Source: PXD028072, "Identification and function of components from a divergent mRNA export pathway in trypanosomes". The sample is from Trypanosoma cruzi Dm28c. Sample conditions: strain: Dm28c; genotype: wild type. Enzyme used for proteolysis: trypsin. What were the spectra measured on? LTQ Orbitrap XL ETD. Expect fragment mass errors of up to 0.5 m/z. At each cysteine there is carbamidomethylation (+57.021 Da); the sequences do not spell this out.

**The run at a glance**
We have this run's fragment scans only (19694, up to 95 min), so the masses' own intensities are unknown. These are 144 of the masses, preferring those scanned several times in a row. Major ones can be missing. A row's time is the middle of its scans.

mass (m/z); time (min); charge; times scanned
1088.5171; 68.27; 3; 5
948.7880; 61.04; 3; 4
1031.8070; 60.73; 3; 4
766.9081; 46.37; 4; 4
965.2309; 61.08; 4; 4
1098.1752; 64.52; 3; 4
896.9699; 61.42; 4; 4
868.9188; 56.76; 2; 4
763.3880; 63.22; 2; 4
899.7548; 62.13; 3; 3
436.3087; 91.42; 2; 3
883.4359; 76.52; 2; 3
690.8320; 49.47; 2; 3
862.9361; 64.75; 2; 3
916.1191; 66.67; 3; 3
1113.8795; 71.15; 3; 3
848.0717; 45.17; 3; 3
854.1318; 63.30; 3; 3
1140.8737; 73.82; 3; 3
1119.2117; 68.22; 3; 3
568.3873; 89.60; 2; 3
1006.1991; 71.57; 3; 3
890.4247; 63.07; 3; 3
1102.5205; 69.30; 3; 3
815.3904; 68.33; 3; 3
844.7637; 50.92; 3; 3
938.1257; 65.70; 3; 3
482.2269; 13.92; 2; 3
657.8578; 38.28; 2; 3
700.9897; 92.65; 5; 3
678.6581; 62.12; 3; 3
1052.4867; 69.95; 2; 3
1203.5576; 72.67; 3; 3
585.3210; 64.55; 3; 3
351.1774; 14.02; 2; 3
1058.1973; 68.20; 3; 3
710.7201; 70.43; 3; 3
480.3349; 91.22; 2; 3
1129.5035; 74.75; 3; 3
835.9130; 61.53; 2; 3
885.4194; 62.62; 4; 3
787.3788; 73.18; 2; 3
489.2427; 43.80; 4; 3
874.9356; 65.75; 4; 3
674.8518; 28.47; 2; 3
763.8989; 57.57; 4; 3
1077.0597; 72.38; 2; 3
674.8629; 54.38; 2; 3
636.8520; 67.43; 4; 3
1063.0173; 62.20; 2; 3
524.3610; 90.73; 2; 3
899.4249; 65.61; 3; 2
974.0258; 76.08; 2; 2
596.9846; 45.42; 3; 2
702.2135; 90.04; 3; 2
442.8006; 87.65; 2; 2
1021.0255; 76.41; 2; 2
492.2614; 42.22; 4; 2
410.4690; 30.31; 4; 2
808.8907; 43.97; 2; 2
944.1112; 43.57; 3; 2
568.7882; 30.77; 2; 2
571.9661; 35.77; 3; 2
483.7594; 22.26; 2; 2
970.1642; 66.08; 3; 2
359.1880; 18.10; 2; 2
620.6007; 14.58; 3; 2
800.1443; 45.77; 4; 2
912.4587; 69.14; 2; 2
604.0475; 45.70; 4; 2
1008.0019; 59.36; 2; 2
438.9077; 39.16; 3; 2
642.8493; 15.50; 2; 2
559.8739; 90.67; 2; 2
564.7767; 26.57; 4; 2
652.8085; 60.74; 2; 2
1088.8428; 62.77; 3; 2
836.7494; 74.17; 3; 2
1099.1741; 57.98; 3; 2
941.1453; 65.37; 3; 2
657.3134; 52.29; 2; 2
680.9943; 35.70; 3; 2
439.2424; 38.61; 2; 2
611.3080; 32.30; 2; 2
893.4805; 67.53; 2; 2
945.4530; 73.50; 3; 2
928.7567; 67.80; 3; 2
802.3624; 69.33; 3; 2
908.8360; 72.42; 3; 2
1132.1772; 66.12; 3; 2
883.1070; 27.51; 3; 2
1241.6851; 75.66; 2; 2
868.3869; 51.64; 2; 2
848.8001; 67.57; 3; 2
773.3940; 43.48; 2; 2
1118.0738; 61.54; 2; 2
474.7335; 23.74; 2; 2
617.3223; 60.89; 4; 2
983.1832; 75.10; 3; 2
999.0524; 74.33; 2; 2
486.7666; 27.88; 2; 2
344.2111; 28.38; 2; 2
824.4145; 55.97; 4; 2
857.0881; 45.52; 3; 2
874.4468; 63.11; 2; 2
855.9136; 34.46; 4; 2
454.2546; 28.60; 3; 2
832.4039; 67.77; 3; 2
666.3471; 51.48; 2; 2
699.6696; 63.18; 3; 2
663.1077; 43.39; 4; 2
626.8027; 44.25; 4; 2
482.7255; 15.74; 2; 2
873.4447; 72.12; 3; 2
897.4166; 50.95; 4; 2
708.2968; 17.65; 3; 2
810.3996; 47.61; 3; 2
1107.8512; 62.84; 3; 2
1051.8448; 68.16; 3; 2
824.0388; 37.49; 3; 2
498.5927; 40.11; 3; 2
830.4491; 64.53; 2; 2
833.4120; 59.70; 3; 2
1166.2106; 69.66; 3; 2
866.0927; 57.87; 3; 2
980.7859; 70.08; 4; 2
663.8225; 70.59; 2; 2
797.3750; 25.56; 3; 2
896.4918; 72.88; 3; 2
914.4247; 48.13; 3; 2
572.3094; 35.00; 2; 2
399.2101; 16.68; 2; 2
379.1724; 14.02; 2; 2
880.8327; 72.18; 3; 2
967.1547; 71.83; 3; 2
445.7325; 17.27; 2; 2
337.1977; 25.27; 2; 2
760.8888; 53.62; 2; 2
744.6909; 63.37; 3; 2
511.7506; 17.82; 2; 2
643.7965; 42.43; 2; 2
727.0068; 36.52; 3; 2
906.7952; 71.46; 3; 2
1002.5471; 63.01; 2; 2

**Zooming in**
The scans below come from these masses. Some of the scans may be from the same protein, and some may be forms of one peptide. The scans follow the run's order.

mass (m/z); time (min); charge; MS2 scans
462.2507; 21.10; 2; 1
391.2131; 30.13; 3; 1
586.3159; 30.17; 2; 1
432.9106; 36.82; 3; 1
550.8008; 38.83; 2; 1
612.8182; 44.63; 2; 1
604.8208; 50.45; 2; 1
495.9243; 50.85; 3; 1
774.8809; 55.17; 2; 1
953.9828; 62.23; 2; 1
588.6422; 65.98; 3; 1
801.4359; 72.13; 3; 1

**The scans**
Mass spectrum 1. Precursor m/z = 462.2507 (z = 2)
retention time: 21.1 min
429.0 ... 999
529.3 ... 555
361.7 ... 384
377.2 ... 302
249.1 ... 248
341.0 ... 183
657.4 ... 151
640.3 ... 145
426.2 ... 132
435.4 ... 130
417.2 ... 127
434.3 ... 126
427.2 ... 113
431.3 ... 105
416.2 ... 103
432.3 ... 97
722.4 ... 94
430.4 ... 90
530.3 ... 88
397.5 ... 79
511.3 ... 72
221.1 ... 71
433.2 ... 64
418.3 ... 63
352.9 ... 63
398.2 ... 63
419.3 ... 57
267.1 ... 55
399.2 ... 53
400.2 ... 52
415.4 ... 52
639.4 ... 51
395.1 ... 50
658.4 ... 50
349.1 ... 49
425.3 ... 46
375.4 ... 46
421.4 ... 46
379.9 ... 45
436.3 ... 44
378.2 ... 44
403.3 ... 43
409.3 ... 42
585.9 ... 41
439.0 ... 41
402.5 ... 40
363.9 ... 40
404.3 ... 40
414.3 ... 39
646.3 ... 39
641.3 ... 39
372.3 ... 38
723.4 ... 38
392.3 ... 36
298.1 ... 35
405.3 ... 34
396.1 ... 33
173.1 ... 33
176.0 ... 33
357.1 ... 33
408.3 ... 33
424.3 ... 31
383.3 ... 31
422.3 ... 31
Candidate peptides:
1) EHQPATLK	0.95
From: Hypoxanthine-guanine phosphoribosyltransferase (TCDM_05590, V5DEL0)
Fragment matches: y5 529.3; y6 657.4; b2 267.1; b3 395.1; y4-H2O 414.3; y5-H2O 511.3; y6-H2O 639.4; y6-NH3 640.3; b2-H2O 249.1; b3-H2O 377.2; b6-H2O 646.3; y5+i 530.3; y6-NH3+i 641.3; y6+i 658.4

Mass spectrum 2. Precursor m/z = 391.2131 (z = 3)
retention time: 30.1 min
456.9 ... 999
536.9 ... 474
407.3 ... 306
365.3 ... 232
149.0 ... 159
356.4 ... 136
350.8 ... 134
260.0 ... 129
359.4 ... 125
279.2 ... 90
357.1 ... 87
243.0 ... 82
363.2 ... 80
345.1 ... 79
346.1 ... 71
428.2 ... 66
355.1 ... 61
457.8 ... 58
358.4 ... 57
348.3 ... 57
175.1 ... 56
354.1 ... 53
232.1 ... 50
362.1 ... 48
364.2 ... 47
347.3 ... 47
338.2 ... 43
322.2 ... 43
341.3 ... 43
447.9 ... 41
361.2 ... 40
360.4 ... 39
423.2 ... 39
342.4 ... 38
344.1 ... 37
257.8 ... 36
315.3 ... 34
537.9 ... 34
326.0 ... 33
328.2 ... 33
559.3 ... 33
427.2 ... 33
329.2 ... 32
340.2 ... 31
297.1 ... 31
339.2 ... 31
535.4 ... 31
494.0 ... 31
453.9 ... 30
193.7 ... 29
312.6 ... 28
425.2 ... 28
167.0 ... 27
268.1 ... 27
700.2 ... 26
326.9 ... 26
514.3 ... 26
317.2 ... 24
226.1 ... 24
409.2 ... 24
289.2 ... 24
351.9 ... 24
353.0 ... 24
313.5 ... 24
Candidate peptides:
1) VCVLADKPGGR	0.99
From: Hypoxanthine-guanine phosphoribosyltransferase (TCDM_05590, V5DEL0)
Fragment matches: y1 175.1; y3 289.2; y5 514.3; y7 700.2; y7²⁺ 350.8; y8²⁺ 407.3; y9²⁺ 456.9; y10²⁺ 536.9; b2 260.0

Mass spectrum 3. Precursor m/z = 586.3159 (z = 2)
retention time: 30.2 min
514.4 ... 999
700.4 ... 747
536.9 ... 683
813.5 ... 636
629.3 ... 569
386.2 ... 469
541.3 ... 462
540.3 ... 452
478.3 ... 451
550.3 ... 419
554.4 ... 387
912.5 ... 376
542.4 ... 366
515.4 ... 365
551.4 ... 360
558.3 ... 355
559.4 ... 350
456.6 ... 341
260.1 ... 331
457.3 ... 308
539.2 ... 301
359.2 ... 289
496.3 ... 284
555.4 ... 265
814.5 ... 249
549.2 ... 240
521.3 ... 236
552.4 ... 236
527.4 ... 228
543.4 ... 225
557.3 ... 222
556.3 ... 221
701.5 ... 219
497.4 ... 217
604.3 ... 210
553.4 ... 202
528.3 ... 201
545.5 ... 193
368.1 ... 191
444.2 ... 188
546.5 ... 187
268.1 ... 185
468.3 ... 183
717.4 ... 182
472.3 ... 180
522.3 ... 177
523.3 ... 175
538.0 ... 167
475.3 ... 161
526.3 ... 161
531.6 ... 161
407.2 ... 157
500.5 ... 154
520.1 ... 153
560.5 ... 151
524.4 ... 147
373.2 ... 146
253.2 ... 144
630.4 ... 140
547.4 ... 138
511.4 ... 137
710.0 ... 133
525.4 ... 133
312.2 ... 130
Same neutral mass as scan 2, in a different charge state and at about the same time. Recurring here: scan 2's b2, y5, y7, y8²⁺ and y10²⁺.
Candidate peptides:
1) VCVLADKPGGR	0.99
From: Hypoxanthine-guanine phosphoribosyltransferase (TCDM_05590, V5DEL0)
Fragment matches: y4 386.2; y5 514.4; y6 629.3; y7 700.4; y8 813.5; y8²⁺ 407.2; y9 912.5; y10²⁺ 536.9; b2 260.1; b3 359.2; b4 472.3; a4 444.2; y5+i 515.4; y6+i 630.4; y7+i 701.5; y8+i 814.5

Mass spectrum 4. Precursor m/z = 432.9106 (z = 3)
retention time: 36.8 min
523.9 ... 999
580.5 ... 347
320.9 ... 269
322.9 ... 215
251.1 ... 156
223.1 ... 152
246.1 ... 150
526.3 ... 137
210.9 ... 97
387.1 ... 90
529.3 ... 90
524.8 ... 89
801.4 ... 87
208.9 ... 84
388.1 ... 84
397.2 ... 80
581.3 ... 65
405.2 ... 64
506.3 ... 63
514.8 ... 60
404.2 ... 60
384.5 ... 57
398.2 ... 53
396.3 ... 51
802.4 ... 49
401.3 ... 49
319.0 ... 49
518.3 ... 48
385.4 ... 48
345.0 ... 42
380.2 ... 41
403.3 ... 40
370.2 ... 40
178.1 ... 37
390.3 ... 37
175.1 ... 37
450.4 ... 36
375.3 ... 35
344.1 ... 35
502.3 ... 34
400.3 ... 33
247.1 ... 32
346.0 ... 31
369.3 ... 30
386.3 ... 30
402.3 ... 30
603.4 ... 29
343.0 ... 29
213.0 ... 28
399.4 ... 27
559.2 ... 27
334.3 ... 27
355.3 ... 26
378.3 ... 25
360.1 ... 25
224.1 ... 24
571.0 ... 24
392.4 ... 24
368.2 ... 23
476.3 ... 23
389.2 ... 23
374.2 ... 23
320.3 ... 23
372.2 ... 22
Candidate peptides:
1) HIFTLRPGEAR	0.99
From: Hypoxanthine-guanine phosphoribosyltransferase (TCDM_05590, V5DEL0)
Fragment matches: y1 175.1; y2 246.1; y3 375.3; y5 529.3; y9²⁺ 523.9; y10²⁺ 580.5; b2 251.1; b9²⁺ 526.3; a2 223.1; a3 370.2

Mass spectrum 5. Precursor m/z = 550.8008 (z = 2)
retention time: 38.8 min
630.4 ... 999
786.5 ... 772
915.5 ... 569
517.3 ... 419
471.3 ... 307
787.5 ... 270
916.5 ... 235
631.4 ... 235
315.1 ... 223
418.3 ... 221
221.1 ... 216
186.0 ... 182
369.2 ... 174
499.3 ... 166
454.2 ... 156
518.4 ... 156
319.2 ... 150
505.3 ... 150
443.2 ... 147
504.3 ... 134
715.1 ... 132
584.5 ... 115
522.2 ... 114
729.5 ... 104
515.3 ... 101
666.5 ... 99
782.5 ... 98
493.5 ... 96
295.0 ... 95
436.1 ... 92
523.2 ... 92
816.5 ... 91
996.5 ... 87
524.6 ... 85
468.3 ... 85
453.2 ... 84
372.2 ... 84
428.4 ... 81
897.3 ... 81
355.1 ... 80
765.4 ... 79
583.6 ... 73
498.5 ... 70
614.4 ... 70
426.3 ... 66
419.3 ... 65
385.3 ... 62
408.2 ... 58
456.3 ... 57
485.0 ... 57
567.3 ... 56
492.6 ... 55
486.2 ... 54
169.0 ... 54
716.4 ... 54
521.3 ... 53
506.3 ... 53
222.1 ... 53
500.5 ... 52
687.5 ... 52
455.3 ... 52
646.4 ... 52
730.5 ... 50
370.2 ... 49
Candidate peptides:
1) NAEGVIVVDGK	0.99
From: Hypoxanthine-guanine phosphoribosyltransferase (TCDM_05590, V5DEL0)
Fragment matches: y3 319.2; y4 418.3; y5 517.3; y6 630.4; y7 729.5; y8 786.5; y9 915.5; b2 186.0; b3 315.1; b4 372.2; b5 471.3; b6 584.5; b8 782.5; b9 897.3; y5-H2O 499.3; b2-NH3 169.0; b4-NH3 355.1; b5-H2O 453.2; b5-NH3 454.2; b6-NH3 567.3; b8-NH3 765.4; a5 443.2; y4+i 419.3; b5-NH3+i 455.3; y5-H2O+i 500.5; y5+i 518.4; y6+i 631.4; y7+i 730.5; y8+i 787.5; y9+i 916.5

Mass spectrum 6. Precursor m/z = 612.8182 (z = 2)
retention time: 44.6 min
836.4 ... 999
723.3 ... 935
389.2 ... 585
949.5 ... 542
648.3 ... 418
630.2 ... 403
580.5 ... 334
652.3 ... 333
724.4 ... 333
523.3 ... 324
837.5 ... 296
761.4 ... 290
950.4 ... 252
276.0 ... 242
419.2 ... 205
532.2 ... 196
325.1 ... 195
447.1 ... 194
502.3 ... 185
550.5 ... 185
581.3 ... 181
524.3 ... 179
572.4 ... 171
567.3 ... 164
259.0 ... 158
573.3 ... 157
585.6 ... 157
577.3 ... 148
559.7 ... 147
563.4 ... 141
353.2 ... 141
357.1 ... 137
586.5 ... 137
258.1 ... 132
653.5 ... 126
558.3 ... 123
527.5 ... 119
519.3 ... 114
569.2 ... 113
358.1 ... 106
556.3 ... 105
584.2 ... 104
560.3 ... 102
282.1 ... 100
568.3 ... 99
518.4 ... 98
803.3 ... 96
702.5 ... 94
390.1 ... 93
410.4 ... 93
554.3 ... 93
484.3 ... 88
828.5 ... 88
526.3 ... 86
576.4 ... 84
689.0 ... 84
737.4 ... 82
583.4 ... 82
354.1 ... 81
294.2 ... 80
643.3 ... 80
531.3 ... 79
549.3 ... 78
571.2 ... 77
Candidate peptides:
1) M[Oxidation]QLLAETQFK	0.99
From: Hypoxanthine-guanine phosphoribosyltransferase (TCDM_05590, V5DEL0)
Fragment matches: y2 294.2; y4 523.3; y5 652.3; y6 723.3; y7 836.4; y8 949.5; b2 276.0; b3 389.2; b4 502.3; b7 803.3; b2-H2O 258.1; b2-NH3 259.0; b4-H2O 484.3; b5-NH3 556.3; b3+i 390.1; y6+i 724.4; y7+i 837.5; y8+i 950.4

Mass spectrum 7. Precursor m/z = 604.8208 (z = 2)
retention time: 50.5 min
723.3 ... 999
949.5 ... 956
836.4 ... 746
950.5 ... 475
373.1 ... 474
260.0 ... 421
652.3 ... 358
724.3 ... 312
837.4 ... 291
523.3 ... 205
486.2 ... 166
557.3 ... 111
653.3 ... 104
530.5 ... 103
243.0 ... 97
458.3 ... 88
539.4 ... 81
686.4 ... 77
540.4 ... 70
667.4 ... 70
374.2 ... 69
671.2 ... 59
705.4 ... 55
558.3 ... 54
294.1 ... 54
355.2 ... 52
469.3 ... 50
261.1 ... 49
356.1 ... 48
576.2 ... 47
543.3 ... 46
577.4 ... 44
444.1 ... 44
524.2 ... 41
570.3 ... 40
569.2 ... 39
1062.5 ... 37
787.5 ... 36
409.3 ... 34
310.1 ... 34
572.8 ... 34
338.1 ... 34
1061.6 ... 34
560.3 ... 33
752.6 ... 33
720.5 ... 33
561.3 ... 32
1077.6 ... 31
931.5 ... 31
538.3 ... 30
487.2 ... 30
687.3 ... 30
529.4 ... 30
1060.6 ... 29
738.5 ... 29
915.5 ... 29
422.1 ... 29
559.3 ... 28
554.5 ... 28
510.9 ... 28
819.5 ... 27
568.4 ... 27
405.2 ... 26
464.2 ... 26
Compared with scan 6, this peptide measures about 15.99 Da lighter. The peaks in common include that scan's y2, y4, y5, y6, y7 and y8. Moved by the same mass: scan 6's b2 to 260.0, b3 to 373.1, b4 to 486.2, b7 to 787.5.
Candidate peptides:
1) MQLLAETQFK	0.99
From: Hypoxanthine-guanine phosphoribosyltransferase (TCDM_05590, V5DEL0)
Fragment matches: y2 294.1; y4 523.3; y5 652.3; y6 723.3; y7 836.4; y8 949.5; y9 1077.6; b2 260.0; b3 373.1; b4 486.2; b5 557.3; b6 686.4; b7 787.5; b8 915.5; b9 1062.5; y3-NH3 405.2; y7-NH3 819.5; y8-H2O 931.5; y9-NH3 1060.6; y9-H2O²⁺ 530.5; b2-NH3 243.0; b3-H2O 355.2; b4-NH3 469.3; a4 458.3; y9²⁺ or b5-H2O 539.4; b3+i 374.2; b4+i 487.2; y4+i 524.2; b5+i 558.3; y5+i 653.3; b6+i 687.3; y6+i 724.3; y7+i 837.4; y8+i 950.5

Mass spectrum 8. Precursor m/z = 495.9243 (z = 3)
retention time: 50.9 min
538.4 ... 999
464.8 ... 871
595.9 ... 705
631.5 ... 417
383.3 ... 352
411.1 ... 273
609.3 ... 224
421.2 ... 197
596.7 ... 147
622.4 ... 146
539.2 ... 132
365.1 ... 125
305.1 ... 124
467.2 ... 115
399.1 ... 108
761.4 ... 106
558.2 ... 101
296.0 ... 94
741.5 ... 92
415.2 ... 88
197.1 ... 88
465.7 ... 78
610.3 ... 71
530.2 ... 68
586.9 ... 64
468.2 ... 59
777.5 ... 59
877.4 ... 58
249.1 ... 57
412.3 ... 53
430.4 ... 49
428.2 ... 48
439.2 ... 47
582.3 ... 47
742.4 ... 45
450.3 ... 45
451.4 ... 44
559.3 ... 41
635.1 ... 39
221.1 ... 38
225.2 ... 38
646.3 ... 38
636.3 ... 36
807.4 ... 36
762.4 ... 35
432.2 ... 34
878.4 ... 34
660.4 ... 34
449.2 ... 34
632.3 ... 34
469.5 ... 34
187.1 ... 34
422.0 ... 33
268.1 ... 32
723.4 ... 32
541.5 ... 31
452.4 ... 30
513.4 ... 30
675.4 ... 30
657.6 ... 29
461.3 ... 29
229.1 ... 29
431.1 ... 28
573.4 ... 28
Candidate peptides:
1) [Gln->pyro-Glu]-QIADFYRPLSHR	0.99
From: Hypoxanthine-guanine phosphoribosyltransferase (TCDM_05590, V5DEL0)
Fragment matches: y3 399.1; y5 609.3; y5²⁺ 305.1; y6²⁺ 383.3; y7²⁺ 464.8; y8²⁺ 538.4; y9²⁺ 595.9; y10²⁺ 631.5; y10³⁺ 421.2; b2 225.2; b3 296.0; b4 411.1; b5 558.2; b7 877.4; b7²⁺ 439.2; y10-H2O²⁺ 622.4; a2 197.1; a3 268.1; b4+i 412.3; b5+i 559.3; y5+i 610.3; b7+i 878.4

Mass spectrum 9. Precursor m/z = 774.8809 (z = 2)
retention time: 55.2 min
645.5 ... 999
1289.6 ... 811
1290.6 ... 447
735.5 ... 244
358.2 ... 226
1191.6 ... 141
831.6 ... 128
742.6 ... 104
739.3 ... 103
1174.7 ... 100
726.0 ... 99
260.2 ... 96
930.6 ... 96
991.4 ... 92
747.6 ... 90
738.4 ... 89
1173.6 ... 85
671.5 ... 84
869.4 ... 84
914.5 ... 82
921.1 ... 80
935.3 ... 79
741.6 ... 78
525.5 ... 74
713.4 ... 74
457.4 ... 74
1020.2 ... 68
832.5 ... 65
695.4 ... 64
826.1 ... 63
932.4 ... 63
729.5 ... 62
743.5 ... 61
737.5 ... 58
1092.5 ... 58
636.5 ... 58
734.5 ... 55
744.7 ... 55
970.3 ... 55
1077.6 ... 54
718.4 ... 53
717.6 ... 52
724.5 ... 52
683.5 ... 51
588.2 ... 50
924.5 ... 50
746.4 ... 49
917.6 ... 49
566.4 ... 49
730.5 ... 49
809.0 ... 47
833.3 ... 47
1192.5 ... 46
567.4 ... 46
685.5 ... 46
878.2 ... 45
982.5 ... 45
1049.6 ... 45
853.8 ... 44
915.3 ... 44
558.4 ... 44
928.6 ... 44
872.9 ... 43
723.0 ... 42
Candidate peptides:
1) MQPDFVCLTVPNK	0.99
From: Hypoxanthine-guanine phosphoribosyltransferase (TCDM_05590, V5DEL0)
Fragment matches: y3 358.2; y4 457.4; y5 558.4; y6 671.5; y7 831.6; y8 930.6; y9 1077.6; y11 1289.6; y11²⁺ 645.5; b2 260.2; b6 718.4; b8 991.4; b9 1092.5; b10 1191.6; y10-H2O 1174.7; b10-H2O 1173.6; y7+i 832.5; y11+i 1290.6

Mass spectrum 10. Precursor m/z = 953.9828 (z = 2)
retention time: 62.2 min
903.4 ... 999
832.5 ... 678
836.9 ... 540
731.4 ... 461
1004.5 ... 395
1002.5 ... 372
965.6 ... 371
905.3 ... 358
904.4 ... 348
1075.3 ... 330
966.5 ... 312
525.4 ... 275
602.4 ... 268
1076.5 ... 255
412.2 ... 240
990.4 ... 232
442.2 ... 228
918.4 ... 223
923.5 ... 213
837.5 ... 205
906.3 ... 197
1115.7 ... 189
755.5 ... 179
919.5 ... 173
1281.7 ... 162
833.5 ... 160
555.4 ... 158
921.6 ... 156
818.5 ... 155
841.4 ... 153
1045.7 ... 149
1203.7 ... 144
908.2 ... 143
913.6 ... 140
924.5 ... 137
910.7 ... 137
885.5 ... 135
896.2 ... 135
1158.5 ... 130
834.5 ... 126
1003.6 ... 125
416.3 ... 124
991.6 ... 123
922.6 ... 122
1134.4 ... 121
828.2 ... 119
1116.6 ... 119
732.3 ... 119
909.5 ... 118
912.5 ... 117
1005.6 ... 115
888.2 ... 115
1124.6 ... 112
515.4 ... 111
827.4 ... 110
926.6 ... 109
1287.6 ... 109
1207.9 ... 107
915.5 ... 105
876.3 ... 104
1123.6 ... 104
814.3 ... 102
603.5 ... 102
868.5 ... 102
Candidate peptides:
1) AYPMAEELVATESVIQR	0.99
From: Hypoxanthine-guanine phosphoribosyltransferase (TCDM_05590, V5DEL0)
Fragment matches: y3 416.3; y4 515.4; y5 602.4; y6 731.4; y7 832.5; y8 903.4; y9 1002.5; y10 1115.7; y15²⁺ 836.9; y16²⁺ 918.4; b8 905.3; b9 1004.5; b10 1075.3; b11-H2O 1158.5; b12-H2O 1287.6; y5+i 603.5; y6+i 732.3; y7+i 833.5; y8+i 904.4; b8+i 906.3; y9+i 1003.6; b9+i 1005.6; b10+i 1076.5; y10+i 1116.6

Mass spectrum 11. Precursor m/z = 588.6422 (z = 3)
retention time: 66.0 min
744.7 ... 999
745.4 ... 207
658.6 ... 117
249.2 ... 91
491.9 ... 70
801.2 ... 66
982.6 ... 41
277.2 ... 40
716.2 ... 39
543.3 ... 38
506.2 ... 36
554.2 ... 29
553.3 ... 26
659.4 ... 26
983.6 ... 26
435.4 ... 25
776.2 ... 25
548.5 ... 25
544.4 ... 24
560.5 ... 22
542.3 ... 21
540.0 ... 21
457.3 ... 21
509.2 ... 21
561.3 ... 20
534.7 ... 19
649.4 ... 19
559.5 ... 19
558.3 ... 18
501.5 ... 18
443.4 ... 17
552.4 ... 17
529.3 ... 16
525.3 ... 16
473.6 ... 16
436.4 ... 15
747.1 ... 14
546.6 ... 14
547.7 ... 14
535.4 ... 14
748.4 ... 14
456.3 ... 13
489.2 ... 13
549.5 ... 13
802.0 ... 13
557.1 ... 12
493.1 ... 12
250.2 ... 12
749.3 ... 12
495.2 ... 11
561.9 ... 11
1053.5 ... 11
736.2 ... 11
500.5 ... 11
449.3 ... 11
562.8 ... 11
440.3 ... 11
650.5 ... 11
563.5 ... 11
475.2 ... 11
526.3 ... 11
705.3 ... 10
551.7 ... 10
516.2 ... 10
Candidate peptides:
1) YLGDYGLPHVVDFLR	0.99
From: Hypoxanthine-guanine phosphoribosyltransferase (TCDM_05590, V5DEL0)
Fragment matches: y3 435.4; y8 982.6; y8²⁺ 491.9; y9²⁺ 548.5; y11²⁺ 658.6; y12²⁺ 716.2; y13²⁺ 744.7; y14²⁺ 801.2; b2 277.2; a2 249.2; y8+i 983.6

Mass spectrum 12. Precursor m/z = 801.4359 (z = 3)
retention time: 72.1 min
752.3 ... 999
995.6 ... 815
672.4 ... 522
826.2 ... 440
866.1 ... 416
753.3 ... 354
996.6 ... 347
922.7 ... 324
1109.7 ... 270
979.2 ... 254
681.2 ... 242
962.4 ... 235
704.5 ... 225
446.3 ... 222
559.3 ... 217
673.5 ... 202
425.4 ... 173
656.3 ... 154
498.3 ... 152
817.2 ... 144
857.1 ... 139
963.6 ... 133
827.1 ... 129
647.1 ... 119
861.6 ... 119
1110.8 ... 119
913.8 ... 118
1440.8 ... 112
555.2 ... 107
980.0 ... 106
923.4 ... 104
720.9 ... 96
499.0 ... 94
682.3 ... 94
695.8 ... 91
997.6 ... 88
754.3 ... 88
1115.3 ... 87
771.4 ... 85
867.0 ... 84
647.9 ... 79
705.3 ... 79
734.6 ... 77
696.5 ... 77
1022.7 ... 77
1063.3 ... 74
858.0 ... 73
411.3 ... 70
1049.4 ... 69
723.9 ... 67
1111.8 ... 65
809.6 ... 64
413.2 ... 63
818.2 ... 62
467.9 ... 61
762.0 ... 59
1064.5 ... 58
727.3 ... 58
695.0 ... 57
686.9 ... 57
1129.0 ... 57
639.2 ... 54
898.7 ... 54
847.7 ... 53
Candidate peptides:
1) DTHGGGGVAPISDENPLIIISVLK	0.99
From: Hypoxanthine-guanine phosphoribosyltransferase (TCDM_05590, V5DEL0)
Fragment matches: y4 446.3; y5 559.3; y6 672.4; y8 898.7; y9 995.6; y9²⁺ 498.3; y10 1109.7; y10²⁺ 555.2; y13 1440.8; y13²⁺ 720.9; y15²⁺ 826.2; y16²⁺ 861.6; b4 411.3; b8 681.2; b9 752.3; b10²⁺ 425.4; b11 962.4; b12 1049.4; b14²⁺ 647.1; b15²⁺ 704.5; b17²⁺ 809.6; b18²⁺ 866.1; b19²⁺ 922.7; b20²⁺ 979.2; b21²⁺ 1022.7; b18-H2O²⁺ 857.1; b15-NH3²⁺ or b15-H2O²⁺ 695.8; y6+i 673.5; b8+i 682.3; b9+i 753.3; b11+i 963.6; y10+i 1110.8

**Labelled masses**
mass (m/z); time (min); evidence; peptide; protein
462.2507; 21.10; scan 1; EHQPATLK; Hypoxanthine-guanine phosphoribosyltransferase (V5DEL0)
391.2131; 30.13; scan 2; VCVLADKPGGR; Hypoxanthine-guanine phosphoribosyltransferase (V5DEL0)
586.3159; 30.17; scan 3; VCVLADKPGGR; Hypoxanthine-guanine phosphoribosyltransferase (V5DEL0)
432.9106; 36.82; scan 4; HIFTLRPGEAR; Hypoxanthine-guanine phosphoribosyltransferase (V5DEL0)
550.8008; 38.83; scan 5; NAEGVIVVDGK; Hypoxanthine-guanine phosphoribosyltransferase (V5DEL0)
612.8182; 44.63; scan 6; M[Oxidation]QLLAETQFK; Hypoxanthine-guanine phosphoribosyltransferase (V5DEL0)
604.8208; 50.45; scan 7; MQLLAETQFK; Hypoxanthine-guanine phosphoribosyltransferase (V5DEL0)
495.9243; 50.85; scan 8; [Gln->pyro-Glu]-QIADFYRPLSHR; Hypoxanthine-guanine phosphoribosyltransferase (V5DEL0)
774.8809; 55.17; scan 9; MQPDFVCLTVPNK; Hypoxanthine-guanine phosphoribosyltransferase (V5DEL0)
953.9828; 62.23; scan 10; AYPMAEELVATESVIQR; Hypoxanthine-guanine phosphoribosyltransferase (V5DEL0)
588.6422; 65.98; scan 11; YLGDYGLPHVVDFLR; Hypoxanthine-guanine phosphoribosyltransferase (V5DEL0)
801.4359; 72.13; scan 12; DTHGGGGVAPISDENPLIIISVLK; Hypoxanthine-guanine phosphoribosyltransferase (V5DEL0)

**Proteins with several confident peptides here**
- Scans 1, 2, 3, 4, 5, 6, 7, 8, 9, 10, 11 and 12: 10 peptides of Hypoxanthine-guanine phosphoribosyltransferase (TCDM_05590, V5DEL0). These scans cover residues 92-119, 127-162, 174-188, 201-210, 240-258, 262-274 and 292-302 of its 308 residues.